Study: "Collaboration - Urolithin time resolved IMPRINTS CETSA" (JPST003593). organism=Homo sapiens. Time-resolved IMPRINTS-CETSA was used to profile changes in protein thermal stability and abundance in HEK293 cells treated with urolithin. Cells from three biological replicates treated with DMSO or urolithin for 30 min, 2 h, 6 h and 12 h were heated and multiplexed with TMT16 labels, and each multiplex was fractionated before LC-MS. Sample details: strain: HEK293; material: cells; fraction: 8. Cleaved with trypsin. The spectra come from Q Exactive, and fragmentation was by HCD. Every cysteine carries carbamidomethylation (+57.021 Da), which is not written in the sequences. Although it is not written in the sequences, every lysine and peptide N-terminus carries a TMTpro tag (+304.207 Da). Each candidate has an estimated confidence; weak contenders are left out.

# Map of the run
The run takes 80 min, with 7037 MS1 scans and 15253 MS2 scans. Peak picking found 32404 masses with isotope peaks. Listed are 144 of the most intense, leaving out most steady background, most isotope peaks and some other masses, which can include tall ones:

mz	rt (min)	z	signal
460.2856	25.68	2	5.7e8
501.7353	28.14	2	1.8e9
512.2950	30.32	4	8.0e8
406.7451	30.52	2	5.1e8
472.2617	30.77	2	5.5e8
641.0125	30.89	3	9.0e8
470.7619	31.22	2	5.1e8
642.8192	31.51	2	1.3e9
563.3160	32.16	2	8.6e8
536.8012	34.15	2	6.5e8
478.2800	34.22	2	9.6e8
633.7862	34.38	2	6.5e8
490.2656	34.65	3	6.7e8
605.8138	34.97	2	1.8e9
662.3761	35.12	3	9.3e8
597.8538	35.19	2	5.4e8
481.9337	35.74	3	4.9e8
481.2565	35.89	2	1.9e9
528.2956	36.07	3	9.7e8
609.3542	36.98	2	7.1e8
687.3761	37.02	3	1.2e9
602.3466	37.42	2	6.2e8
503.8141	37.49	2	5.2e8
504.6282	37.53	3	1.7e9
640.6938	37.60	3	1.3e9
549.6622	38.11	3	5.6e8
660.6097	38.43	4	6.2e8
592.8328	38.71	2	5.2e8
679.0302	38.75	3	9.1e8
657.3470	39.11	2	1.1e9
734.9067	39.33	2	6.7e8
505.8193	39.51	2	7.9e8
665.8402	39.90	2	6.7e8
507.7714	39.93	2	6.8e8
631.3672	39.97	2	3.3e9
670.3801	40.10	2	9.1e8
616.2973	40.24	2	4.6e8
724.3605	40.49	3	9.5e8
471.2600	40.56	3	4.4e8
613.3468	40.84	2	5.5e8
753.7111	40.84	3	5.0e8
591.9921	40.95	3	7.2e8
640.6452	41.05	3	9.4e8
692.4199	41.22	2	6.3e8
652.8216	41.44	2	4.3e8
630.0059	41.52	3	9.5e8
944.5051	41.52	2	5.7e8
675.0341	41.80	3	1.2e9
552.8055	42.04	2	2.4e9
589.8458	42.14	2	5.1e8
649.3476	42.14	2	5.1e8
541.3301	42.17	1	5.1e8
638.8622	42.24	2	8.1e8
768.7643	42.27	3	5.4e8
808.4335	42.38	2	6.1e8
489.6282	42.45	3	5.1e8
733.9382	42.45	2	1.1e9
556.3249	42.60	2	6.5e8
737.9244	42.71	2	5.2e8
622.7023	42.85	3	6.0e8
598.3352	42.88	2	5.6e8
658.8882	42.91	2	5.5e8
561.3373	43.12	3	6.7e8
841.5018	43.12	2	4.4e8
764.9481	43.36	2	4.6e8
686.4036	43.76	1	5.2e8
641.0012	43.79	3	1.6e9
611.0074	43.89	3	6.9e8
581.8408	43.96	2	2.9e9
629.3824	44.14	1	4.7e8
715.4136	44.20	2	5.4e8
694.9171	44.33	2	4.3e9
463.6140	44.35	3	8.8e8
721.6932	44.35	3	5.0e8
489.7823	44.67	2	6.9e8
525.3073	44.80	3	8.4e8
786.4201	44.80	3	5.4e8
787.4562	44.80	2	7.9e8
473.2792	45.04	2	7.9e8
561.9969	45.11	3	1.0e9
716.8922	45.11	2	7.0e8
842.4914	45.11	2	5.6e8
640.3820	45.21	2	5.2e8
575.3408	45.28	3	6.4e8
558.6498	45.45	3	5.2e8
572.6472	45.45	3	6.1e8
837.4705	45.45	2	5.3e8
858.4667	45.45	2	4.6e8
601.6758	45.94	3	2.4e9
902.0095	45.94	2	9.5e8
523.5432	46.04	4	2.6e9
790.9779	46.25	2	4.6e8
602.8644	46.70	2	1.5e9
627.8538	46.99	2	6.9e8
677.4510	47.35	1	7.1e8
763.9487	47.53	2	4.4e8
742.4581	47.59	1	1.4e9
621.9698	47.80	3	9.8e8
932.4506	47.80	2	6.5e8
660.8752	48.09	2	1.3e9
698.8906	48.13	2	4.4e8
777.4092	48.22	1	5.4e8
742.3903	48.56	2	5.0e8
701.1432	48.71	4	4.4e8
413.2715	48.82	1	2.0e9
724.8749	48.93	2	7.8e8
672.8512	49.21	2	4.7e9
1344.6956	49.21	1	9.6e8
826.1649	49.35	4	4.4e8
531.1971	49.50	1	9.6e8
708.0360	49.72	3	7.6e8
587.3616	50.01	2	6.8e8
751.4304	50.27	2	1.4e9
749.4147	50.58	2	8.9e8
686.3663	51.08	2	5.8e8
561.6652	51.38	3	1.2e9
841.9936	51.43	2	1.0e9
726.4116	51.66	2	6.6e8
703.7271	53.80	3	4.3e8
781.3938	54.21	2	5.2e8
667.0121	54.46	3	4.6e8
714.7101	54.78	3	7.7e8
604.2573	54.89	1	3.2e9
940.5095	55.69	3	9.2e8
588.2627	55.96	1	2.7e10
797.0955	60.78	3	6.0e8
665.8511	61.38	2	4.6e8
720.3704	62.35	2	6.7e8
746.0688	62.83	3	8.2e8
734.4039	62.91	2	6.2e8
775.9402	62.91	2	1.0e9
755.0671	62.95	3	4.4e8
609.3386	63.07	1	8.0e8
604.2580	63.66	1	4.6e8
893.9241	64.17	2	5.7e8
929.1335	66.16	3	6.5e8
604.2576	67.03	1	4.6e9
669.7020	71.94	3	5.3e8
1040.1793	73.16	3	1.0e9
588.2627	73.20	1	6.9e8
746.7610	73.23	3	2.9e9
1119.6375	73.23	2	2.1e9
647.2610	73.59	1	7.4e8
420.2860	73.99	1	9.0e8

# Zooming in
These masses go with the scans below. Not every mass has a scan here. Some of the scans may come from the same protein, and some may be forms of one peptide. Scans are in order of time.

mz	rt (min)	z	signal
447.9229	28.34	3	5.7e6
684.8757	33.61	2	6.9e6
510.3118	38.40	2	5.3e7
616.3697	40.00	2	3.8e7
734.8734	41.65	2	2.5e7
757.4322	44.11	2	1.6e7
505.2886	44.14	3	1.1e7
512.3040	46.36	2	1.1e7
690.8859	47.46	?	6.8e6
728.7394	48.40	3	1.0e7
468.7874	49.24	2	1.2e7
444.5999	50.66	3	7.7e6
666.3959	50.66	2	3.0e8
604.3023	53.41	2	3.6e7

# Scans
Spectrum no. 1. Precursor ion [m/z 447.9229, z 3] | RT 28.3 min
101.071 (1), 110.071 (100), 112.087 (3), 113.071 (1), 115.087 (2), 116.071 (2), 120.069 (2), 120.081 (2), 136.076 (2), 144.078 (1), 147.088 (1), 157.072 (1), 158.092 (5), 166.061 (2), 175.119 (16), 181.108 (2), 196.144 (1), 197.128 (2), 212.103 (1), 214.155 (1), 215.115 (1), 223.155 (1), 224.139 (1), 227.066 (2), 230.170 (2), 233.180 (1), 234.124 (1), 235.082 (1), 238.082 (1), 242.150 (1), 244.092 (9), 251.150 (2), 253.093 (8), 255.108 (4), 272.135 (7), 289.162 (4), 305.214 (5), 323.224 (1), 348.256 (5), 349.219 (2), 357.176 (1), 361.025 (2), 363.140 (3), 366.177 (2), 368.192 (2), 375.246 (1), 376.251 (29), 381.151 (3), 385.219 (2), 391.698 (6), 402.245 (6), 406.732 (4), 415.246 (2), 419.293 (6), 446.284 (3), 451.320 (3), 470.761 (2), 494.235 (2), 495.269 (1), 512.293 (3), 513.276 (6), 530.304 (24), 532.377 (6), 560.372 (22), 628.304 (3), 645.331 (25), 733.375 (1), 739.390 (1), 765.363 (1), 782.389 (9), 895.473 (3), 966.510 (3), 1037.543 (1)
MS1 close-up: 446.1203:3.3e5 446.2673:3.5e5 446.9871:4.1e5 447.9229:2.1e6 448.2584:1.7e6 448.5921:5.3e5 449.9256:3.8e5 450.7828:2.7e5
Potential peptides:
1. AALHDQLNR | 99%
What each peak is: imm(Q) at 101.071, imm(H) at 110.071, imm(R-17) at 112.087, y1-17 at 158.092, y1 at 175.119, internal QL-28 at 214.155, internal LH-28 at 223.155, internal QL at 242.150, internal DQ at 244.092, internal LH at 251.150, internal HD at 253.093, y2-17 at 272.135, y2 at 289.162, intact tag at 305.214, a1 at 348.256, b4^2+ at 349.219, internal DQL at 357.176, internal LHD at 366.177, b1 at 376.251, internal HDQ at 381.151, y3-17 at 385.219, y6^2+ at 391.698, y3 at 402.245, b5^2+ at 406.732, a2 at 419.293, b6^2+ at 470.761, internal LHDQ at 494.235, y4-18 at 512.293, y4-17 at 513.276, y4 at 530.304, a3 at 532.377, b3 at 560.372, y5-17 at 628.304, y5 at 645.331, y6-17 at 765.363, y6 at 782.389, y7 at 895.473, y8 at 966.510

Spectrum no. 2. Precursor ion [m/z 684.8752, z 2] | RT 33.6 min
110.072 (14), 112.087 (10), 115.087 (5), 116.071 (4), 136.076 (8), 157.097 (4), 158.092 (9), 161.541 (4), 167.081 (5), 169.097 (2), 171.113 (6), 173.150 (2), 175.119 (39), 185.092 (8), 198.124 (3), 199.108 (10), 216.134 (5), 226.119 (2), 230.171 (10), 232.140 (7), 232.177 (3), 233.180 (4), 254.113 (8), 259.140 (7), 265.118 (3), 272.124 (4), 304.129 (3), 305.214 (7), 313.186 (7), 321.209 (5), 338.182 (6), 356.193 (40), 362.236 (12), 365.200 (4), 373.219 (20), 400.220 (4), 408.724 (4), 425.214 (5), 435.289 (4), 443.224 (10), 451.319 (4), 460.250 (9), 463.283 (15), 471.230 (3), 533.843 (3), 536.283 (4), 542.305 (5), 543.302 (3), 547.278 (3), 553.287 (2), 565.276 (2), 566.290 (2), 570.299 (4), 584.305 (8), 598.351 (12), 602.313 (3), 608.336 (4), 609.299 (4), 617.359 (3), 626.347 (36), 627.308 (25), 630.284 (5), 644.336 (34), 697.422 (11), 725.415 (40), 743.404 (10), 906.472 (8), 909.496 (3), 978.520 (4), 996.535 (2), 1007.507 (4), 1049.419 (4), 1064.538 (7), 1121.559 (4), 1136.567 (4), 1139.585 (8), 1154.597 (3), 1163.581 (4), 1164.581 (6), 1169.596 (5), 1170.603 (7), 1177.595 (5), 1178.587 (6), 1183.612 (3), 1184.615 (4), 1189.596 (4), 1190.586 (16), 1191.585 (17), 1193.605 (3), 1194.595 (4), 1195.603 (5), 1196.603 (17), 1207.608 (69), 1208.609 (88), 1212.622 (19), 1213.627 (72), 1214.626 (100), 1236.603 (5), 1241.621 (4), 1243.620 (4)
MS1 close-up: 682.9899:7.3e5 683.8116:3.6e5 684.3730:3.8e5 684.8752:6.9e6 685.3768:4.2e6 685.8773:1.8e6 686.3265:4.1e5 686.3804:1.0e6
Potential peptides:
1. GTYVPSSPTR | 99%
What each peak is: imm(R-17) at 112.087, imm(Y) at 136.076, y1-17 at 158.092, y1 at 175.119, internal PSS-18 at 254.113, y2-17 at 259.140, internal PSS at 272.124, intact tag at 305.214, y3-17 at 356.193, b1 at 362.236, y3 at 373.219, a2 at 435.289, y4-17 at 443.224, y4 at 460.250, b2 at 463.283, y5 at 547.278, a3 at 598.351, b3-18 at 608.336, b3 at 626.347, y6-17 at 627.308, y6 at 644.336, a4 at 697.422, b4 at 725.415, y7 at 743.404, y8 at 906.472, b6 at 909.496, b7-18 at 978.520, b7 at 996.535, y9 at 1007.507

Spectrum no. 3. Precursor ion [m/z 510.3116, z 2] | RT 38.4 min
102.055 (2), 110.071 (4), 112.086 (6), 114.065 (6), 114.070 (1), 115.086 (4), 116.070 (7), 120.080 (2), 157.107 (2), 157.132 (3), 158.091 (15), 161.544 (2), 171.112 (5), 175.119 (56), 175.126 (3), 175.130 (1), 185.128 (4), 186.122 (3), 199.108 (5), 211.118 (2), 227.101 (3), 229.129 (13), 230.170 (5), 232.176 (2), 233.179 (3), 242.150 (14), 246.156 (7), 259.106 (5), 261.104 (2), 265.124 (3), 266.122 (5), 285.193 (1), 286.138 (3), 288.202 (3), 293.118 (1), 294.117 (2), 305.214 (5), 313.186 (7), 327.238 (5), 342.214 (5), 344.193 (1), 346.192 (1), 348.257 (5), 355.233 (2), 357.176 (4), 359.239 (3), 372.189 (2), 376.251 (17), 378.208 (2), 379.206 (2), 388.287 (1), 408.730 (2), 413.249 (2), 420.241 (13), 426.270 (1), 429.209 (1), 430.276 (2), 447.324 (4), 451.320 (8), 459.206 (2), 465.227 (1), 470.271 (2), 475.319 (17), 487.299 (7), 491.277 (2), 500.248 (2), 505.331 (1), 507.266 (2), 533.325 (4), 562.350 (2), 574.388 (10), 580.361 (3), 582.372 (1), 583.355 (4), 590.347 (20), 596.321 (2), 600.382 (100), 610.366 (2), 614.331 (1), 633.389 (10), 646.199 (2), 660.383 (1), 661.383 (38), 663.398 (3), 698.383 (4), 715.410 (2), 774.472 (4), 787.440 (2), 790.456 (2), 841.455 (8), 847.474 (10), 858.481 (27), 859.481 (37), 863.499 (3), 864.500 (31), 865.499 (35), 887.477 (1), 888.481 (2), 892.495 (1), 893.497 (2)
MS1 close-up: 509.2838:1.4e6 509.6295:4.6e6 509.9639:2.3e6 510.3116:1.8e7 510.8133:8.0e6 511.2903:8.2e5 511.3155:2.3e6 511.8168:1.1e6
Potential peptides:
1. DIGAIAR | 85%
2. DLGALAR | 10%
What each peak is under the best match: imm(R-17) at 112.086, y1-18 at 157.107, internal AI-28 at 157.132, y1-17 at 158.091, internal IG at 171.112, y1 at 175.119, internal AI at 185.128, y2-17 at 229.129, internal IGA at 242.150, y2 at 246.156, intact tag at 305.214, internal GAIA at 313.186, y3-17 at 342.214, internal IGAI at 355.233, y3 at 359.239, y4-17 at 413.249, b1 at 420.241, y4 at 430.276, y5-17 at 470.271, y5 at 487.299, a2 at 505.331, b2 at 533.325, a3 at 562.350, y6-17 at 583.355, b3 at 590.347, y6 at 600.382, a4 at 633.389, b4 at 661.383, b5 at 774.472

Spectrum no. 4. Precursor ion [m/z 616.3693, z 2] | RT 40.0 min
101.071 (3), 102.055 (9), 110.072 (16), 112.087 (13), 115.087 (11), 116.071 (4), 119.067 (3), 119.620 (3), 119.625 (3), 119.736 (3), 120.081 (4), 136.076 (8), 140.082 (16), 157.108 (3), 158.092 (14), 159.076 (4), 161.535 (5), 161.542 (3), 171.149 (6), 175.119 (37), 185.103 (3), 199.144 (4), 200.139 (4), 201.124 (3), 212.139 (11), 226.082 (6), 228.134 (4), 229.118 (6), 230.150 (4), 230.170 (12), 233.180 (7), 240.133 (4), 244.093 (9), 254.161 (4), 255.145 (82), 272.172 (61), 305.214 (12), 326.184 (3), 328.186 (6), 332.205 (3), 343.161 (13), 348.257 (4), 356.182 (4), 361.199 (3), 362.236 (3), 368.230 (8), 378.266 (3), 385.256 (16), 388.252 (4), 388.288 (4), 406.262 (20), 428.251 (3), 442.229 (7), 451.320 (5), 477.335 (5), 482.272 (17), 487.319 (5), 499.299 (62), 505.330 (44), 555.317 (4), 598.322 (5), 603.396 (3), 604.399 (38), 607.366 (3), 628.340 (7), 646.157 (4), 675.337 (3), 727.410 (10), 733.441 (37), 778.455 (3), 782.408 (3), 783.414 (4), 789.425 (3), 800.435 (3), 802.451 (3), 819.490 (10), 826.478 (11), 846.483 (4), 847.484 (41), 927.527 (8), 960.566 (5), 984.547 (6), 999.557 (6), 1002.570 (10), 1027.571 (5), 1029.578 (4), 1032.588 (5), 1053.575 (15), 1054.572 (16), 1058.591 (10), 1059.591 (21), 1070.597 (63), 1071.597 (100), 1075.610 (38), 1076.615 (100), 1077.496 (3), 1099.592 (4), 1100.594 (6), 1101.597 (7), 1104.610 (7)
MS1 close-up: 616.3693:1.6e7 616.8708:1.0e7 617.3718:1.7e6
Potential peptides:
1. TVVENLPR | 99%
What each peak is: imm(E) at 102.055, imm(R-17) at 112.087, y1-18 at 157.108, y1-17 at 158.092, internal VV-28 at 171.149, y1 at 175.119, internal VV at 199.144, internal NL-28 at 200.139, internal VE-28 at 201.124, internal EN-18 at 226.082, internal NL at 228.134, internal VE at 229.118, internal EN at 244.093, y2-18 at 254.161, y2-17 at 255.145, y2 at 272.172, intact tag at 305.214, internal VVE at 328.186, internal VEN at 343.161, y3-17 at 368.230, a1 at 378.266, y3 at 385.256, b1 at 406.262, internal VVEN at 442.229, a2 at 477.335, y4-17 at 482.272, b2-18 at 487.319, y4 at 499.299, b2 at 505.330, b3 at 604.399, precursor-18^2+ at 607.366, y5 at 628.340, y6 at 727.410, b4 at 733.441, a5 at 819.490, y7 at 826.478, b5 at 847.484, b6 at 960.566

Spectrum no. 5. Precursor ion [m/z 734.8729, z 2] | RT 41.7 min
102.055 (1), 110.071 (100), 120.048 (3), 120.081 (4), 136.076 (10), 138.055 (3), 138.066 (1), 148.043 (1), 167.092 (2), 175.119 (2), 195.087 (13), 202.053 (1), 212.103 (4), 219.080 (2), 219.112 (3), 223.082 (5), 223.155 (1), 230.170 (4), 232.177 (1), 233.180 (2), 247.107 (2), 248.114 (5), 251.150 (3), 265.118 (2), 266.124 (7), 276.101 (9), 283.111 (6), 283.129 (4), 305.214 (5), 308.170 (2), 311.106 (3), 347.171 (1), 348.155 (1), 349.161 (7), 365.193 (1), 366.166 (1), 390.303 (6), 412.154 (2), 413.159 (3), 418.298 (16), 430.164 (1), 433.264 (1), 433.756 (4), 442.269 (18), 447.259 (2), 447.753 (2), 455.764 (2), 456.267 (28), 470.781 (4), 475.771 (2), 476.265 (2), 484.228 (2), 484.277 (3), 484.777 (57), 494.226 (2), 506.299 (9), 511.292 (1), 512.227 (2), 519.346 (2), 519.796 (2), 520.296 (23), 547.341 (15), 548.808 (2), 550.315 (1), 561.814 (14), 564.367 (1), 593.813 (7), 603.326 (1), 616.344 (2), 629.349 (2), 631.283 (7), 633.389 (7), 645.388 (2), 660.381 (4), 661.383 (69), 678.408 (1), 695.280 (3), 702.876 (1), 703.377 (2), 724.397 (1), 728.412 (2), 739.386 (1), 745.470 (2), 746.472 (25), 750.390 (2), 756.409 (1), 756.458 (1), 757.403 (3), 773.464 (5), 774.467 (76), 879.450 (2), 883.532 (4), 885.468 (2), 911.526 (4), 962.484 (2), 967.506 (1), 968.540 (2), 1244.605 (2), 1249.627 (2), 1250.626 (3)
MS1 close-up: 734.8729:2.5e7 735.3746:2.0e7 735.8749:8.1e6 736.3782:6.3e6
Potential peptides:
1. LENLHGAM[Oxidation]YT | 99%
What each peak is: y1-18 at 102.055, imm(H) at 110.071, imm(Y) at 136.076, internal HG-28 at 167.092, internal HG at 195.087, internal AM[Oxidation] at 219.080, internal LH-28 at 223.155, internal LH at 251.150, y2-18 at 265.118, internal HGA at 266.124, internal GAM[Oxidation] at 276.101, internal M[Oxidation]Y-28 at 283.111, y2 at 283.129, intact tag at 305.214, internal LHG at 308.170, internal M[Oxidation]Y at 311.106, internal NLH at 365.193, y3-64 at 366.166, a1 at 390.303, y3-18 at 412.154, internal HGAM[Oxidation] at 413.159, b1 at 418.298, y3 at 430.164, b5-18^2+ at 447.259, b5-17^2+ at 447.753, b5^2+ at 456.267, b6-18^2+ at 475.771, b6-17^2+ at 476.265, b6^2+ at 484.777, y5-64 at 494.226, b7-18^2+ at 511.292, a2 at 519.346, b7^2+ at 520.296, b2 at 547.341, b8^2+ at 593.813, y6-64 at 631.283, a3 at 633.389, b3 at 661.383, y6 at 695.280, precursor-64^2+ at 702.876, precursor-64^2+ 13C at 703.377, a4 at 746.472, b4-18 at 756.458, b4 at 774.467, a5 at 883.532, b5 at 911.526, b6 at 968.540

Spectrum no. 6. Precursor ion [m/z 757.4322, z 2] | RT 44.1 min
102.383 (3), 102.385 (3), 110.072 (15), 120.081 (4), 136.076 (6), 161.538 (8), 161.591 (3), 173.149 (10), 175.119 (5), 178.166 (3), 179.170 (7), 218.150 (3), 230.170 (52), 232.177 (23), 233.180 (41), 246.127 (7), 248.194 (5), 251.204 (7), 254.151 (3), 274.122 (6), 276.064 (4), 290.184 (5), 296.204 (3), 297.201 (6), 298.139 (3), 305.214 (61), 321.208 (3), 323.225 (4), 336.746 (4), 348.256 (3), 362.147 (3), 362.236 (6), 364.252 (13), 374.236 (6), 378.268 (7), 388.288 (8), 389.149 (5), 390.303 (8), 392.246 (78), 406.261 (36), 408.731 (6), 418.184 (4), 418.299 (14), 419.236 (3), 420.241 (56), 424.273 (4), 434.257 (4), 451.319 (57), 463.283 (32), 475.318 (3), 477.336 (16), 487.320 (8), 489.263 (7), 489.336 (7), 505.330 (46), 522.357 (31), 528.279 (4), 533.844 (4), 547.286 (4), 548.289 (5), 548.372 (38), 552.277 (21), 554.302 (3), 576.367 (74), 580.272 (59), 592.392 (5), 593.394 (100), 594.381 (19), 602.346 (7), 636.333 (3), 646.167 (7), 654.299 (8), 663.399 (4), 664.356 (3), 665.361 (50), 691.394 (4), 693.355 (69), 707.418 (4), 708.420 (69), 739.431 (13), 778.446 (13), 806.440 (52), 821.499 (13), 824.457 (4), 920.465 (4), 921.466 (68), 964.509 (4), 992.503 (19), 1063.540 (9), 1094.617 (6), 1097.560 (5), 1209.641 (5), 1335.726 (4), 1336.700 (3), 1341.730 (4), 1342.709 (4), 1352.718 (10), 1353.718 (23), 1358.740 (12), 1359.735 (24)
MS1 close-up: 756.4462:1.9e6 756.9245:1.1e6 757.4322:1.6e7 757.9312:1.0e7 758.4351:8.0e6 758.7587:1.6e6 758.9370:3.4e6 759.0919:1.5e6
Potential peptides:
1. DCLIN[Deamidated]AAK | 99%
What each peak is: internal CL-28 at 246.127, internal CL at 274.122, intact tag at 305.214, a1 at 392.246, b1 at 420.241, y1 at 451.319, y2-17 at 505.330, y2 at 522.357, a2 at 552.277, y3-17 at 576.367, b2 at 580.272, y3 at 593.394, a3 at 665.361, y4-17 at 691.394, b3 at 693.355, y4 at 708.420, a4 at 778.446, b4 at 806.440, y5 at 821.499, b5 at 921.466, a6 at 964.509, b6 at 992.503, b7 at 1063.540, y7 at 1094.617

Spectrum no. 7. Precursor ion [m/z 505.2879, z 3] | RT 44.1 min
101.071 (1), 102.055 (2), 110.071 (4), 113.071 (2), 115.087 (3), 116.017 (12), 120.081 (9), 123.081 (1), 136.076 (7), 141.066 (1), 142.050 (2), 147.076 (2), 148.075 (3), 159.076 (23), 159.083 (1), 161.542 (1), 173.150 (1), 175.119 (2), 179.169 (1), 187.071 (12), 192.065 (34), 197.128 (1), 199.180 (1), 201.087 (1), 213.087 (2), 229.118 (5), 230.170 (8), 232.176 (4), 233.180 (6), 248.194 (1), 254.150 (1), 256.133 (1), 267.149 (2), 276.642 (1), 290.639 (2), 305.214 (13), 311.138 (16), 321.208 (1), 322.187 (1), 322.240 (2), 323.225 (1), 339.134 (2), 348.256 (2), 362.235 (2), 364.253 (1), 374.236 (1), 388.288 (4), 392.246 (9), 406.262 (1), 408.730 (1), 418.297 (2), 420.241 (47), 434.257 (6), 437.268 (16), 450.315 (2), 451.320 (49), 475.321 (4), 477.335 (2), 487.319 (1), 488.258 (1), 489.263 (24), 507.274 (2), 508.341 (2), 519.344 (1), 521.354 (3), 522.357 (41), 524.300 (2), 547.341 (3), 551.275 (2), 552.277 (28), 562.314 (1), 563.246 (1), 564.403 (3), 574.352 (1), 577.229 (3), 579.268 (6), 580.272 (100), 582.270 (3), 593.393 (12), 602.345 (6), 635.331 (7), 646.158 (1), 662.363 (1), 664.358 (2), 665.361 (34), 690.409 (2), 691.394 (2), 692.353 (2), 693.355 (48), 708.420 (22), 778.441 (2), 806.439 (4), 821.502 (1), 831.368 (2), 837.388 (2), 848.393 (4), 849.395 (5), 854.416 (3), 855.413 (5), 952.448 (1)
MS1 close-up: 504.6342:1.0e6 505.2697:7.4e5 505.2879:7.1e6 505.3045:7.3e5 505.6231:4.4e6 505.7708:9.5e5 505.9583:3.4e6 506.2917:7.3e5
The same neutral mass as scan 6, at another charge and at about the same time. Recurring here: that scan's b2, b3, b4, y1, y2, y3, y4 and y5.
Potential peptides:
1. DCLIN[Deamidated]AAK | 99%
What each peak is: internal N[Deamidated]A-28 at 159.076, internal N[Deamidated]A at 187.071, internal IN[Deamidated] at 229.118, intact tag at 305.214, a1 at 392.246, b1 at 420.241, y1 at 451.320, y2 at 522.357, a2 at 552.277, b2 at 580.272, y3 at 593.393, a3 at 665.361, y4-18 at 690.409, y4-17 at 691.394, b3 at 693.355, y4 at 708.420, a4 at 778.441, b4 at 806.439, y5 at 821.502

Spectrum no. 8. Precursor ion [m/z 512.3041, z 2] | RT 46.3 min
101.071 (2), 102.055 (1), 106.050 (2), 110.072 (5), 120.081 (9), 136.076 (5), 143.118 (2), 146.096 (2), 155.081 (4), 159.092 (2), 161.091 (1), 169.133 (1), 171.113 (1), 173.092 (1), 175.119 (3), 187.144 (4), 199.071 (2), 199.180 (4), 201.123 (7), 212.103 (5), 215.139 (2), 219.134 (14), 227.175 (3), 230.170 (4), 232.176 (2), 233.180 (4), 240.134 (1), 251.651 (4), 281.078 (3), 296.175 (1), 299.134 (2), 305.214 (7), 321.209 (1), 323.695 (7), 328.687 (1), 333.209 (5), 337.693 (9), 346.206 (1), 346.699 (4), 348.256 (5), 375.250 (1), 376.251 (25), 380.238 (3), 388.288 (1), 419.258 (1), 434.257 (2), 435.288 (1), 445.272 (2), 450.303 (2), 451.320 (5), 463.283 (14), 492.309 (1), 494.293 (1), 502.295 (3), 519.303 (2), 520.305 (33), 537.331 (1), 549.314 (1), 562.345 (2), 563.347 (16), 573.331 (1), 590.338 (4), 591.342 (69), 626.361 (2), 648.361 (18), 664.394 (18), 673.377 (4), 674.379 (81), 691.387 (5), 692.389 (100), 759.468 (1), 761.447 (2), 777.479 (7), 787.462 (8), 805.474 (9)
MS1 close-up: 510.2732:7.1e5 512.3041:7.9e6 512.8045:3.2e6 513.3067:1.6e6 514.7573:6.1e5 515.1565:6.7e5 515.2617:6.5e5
Potential peptides:
1. ASGATILS | 99%
What each peak is: y1 at 106.050, internal AT-18 at 155.081, internal AT at 173.092, internal TI-28 at 187.144, internal IL-28 at 199.180, y2-18 at 201.123, internal TI at 215.139, y2 at 219.134, internal IL at 227.175, intact tag at 305.214, a1 at 348.256, b1 at 376.251, a2 at 435.288, b2-18 at 445.272, b2 at 463.283, a3 at 492.309, b3-18 at 502.295, b3 at 520.305, a4 at 563.347, b4-18 at 573.331, b4 at 591.342, y7 at 648.361, a5 at 664.394, b5-18 at 674.379, b5 at 692.389, a6 at 777.479, b6-18 at 787.462, b6 at 805.474

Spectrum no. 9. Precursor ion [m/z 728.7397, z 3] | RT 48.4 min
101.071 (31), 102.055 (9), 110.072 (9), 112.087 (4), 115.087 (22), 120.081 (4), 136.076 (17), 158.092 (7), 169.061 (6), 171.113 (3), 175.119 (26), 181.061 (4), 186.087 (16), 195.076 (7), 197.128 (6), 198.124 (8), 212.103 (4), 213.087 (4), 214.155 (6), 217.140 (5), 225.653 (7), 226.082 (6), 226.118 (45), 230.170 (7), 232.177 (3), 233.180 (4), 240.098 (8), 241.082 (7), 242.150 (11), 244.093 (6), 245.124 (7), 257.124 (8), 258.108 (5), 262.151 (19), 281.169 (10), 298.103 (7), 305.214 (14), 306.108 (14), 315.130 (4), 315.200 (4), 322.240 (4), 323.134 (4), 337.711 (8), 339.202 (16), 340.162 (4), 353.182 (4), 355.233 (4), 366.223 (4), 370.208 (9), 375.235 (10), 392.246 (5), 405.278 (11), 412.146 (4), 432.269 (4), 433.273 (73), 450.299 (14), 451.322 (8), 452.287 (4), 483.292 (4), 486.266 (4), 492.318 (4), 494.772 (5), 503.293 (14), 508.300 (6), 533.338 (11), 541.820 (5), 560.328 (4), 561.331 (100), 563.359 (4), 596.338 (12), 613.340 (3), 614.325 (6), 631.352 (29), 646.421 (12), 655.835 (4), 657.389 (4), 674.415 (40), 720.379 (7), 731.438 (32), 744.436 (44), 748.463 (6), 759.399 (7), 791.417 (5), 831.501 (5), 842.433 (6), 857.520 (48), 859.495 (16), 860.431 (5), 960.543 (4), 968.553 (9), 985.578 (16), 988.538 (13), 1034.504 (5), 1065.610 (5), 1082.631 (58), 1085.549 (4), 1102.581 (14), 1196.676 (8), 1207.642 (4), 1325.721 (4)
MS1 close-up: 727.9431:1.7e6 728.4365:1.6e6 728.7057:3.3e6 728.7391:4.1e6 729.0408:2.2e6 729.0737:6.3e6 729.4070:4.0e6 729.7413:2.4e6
Potential peptides:
1. QQLGQENPQLLQQISR | 99%
What each peak is: imm(Q) at 101.071, imm(E) at 102.055, imm(R-17) at 112.087, y1-17 at 158.092, internal LG at 171.113, y1 at 175.119, internal GQ at 186.087, internal PQ-28 at 198.124, internal NP at 212.103, internal QL-28 at 214.155, internal EN-18 at 226.082, internal PQ at 226.118, internal QE-18 at 240.098, internal QL at 242.150, internal EN at 244.093, y2-17 at 245.124, internal QQ at 257.124, internal QE at 258.108, y2 at 262.151, intact tag at 305.214, internal GQE at 315.130, internal PQL at 339.202, internal NPQ at 340.162, internal QLL at 355.233, internal LQQ at 370.208, y3 at 375.235, a1 at 405.278, b1 at 433.273, internal PQLL at 452.287, internal QLLQ at 483.292, y4-17 at 486.266, y4 at 503.293, a2 at 533.338, y9^2+ at 541.820, b2 at 561.331, y5-18 at 613.340, y5-17 at 614.325, y5 at 631.352, a3 at 646.421, b3-17 at 657.389, b3 at 674.415, b4 at 731.438, y6 at 744.436, a5 at 831.501, y7 at 857.520, b5 at 859.495, a6 at 960.543, y8-17 at 968.553, y8 at 985.578, b6 at 988.538, y9-17 at 1065.610, y9 at 1082.631, b7-17 at 1085.549, b7 at 1102.581, y10 at 1196.676, y11 at 1325.721

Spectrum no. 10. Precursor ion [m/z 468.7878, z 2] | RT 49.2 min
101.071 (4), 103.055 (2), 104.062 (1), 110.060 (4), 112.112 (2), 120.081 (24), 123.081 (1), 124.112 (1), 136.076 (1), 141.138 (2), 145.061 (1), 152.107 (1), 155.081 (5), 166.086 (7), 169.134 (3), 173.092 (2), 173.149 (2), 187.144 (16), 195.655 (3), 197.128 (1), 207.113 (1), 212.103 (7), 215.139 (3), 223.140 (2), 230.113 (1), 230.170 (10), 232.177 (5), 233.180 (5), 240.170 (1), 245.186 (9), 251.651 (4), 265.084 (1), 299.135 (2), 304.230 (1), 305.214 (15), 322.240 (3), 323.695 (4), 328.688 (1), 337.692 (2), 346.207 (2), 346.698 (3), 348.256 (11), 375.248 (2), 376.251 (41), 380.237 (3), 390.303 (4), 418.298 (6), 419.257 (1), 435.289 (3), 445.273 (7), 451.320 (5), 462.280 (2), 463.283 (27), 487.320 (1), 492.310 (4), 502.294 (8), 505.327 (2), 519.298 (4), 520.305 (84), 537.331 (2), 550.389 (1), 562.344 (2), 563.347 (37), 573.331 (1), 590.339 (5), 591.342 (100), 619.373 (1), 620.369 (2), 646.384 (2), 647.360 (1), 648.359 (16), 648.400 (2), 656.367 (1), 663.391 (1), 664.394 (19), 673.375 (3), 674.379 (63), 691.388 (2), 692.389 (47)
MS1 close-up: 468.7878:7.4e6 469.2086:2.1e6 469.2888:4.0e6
Compared with scan 8, this peptide measures about 87.03 Da lighter. The peaks in common include that scan's b1, b2, b3, b4 and b5.
Potential peptides:
1. ASGATIL | 90%
What each peak is: internal SG at 145.061, internal AT-18 at 155.081, internal AT at 173.092, internal TI-28 at 187.144, internal TI-18 at 197.128, internal GAT-18 at 212.103, internal TI at 215.139, internal GAT at 230.113, y2 at 245.186, intact tag at 305.214, a1 at 348.256, b1 at 376.251, a2 at 435.289, b2-18 at 445.273, b2 at 463.283, a3 at 492.310, b3-18 at 502.294, b3 at 520.305, a4 at 563.347, b4-18 at 573.331, b4 at 591.342, a5 at 664.394, b5-18 at 674.379, b5 at 692.389

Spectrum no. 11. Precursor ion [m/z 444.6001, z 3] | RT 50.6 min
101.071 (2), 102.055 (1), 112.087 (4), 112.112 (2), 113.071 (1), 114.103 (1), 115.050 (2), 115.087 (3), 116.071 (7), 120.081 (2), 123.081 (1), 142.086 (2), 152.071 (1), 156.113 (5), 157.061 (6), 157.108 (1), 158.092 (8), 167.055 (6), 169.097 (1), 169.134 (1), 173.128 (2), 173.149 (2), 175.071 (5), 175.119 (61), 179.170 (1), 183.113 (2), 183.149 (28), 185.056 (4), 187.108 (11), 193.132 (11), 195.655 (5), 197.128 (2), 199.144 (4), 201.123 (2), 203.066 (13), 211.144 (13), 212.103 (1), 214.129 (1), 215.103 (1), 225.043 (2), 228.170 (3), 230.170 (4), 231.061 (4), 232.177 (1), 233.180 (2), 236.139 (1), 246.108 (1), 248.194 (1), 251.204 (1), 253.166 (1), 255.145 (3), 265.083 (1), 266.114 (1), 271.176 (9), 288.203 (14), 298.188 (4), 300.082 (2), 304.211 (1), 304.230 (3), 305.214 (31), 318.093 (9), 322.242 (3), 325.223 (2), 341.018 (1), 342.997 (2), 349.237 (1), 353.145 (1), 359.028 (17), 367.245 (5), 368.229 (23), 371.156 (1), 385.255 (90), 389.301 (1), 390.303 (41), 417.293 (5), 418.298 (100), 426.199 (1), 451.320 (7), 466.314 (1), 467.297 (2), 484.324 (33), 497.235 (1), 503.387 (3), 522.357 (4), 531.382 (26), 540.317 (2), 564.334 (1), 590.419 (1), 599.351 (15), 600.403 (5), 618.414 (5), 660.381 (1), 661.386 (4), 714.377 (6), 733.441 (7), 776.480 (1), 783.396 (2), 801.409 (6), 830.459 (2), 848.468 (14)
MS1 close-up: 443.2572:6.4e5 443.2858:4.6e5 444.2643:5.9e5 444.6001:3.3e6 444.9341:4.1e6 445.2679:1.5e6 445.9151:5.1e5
Potential peptides:
1. ILSDDVPIR | 99%
What each peak is: imm(R-17) at 112.087, y1-18 at 157.108, y1-17 at 158.092, internal VP-28 at 169.134, internal LS-28 at 173.128, internal SD-28 at 175.071, y1 at 175.119, internal LS-18 at 183.113, internal PI-28 at 183.149, internal SD-18 at 185.056, internal DV-28 at 187.108, y3^2+ at 193.132, internal VP at 197.128, internal LS at 201.123, internal SD at 203.066, internal PI at 211.144, internal DV at 215.103, internal DD at 231.061, y2-17 at 271.176, y2 at 288.203, internal SDD-18 at 300.082, intact tag at 305.214, internal SDD at 318.093, y3-18 at 367.245, y3-17 at 368.229, y3 at 385.255, a1 at 390.303, b1 at 418.298, y4-18 at 466.314, y4-17 at 467.297, y4 at 484.324, a2 at 503.387, b2 at 531.382, a3 at 590.419, y5 at 599.351, b3-18 at 600.403, b3 at 618.414, y6 at 714.377, b4 at 733.441, y7-18 at 783.396, y7 at 801.409, b5-18 at 830.459, b5 at 848.468

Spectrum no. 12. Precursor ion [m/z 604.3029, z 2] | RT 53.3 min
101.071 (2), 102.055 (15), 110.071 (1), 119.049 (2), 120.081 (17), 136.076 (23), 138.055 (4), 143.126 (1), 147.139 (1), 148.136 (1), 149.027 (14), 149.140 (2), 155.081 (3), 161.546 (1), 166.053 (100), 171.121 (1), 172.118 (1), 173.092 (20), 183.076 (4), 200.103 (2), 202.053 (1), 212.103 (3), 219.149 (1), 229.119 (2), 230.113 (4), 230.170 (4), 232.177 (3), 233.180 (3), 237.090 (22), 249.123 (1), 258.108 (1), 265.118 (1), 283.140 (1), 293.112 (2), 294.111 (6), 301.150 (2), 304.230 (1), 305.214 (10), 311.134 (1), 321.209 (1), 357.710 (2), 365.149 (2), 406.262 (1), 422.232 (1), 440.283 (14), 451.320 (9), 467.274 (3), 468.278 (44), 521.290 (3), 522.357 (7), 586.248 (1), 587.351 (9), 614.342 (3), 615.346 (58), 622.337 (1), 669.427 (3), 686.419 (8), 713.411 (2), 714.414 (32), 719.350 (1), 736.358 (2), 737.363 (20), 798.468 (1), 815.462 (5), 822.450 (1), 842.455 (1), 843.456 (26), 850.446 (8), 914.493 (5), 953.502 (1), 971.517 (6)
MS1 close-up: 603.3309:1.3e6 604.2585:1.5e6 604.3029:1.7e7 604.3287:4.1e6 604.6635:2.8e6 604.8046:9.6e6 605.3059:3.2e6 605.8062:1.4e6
Potential peptides:
1. YFVEAGAM[Oxidation] | 99%
What each peak is: imm(E) at 102.055, imm(F) at 120.081, imm(Y) at 136.076, y1 at 166.053, y2-64 at 173.092, internal AGA at 200.103, internal VE at 229.119, y3-64 at 230.113, y2 at 237.090, internal EAG at 258.108, y3 at 294.111, y4-64 at 301.150, intact tag at 305.214, y4 at 365.149, a1 at 440.283, b1 at 468.278, a2 at 587.351, b2 at 615.346, a3 at 686.419, b3 at 714.414, a4 at 815.462, b4 at 843.456, b5 at 914.493, b6-18 at 953.502, b6 at 971.517

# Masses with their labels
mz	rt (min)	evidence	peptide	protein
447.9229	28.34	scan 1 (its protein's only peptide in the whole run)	AALHDQLNR	SNAPC5 (rests on one peptide)
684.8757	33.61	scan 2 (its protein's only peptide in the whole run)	GTYVPSSPTR	WIPI2 (rests on one peptide)
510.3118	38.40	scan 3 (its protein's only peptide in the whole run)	DIGAIAR	DPYSL5 (or a close relative) (rests on one peptide)
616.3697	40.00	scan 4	TVVENLPR	RNF181
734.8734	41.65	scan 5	LENLHGAM[Oxidation]YT	RNF181
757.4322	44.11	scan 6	DCLIN[Deamidated]AAK	TCP1
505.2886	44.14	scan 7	DCLIN[Deamidated]AAK	TCP1
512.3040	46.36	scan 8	ASGATILS	TCP1
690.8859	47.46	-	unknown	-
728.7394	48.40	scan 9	QQLGQENPQLLQQISR	RAD23A
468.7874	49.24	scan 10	ASGATIL	TCP1
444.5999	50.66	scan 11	ILSDDVPIR	RAD23A
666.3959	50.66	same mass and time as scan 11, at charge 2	ILSDDVPIR	RAD23A
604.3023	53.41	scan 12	YFVEAGAM[Oxidation]	TCP1

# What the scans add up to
- Scans 4 and 5: 2 peptides of E3 ubiquitin-protein ligase RNF181 (RNF181, Q9P0P0). These scans cover residues 57-64 and 144-153 of its 153 residues.
- Scans 6, 7, 8, 10 and 12: 4 peptides of T-complex protein 1 subunit alpha (TCP1, P17987). These scans cover residues 146-153, 299-306 and 322-329 of its 556 residues.
- Scans 9 and 11: 2 peptides of UV excision repair protein RAD23 homolog A (RAD23A, P54725). These scans cover residues 54-62 and 260-275 of its 363 residues.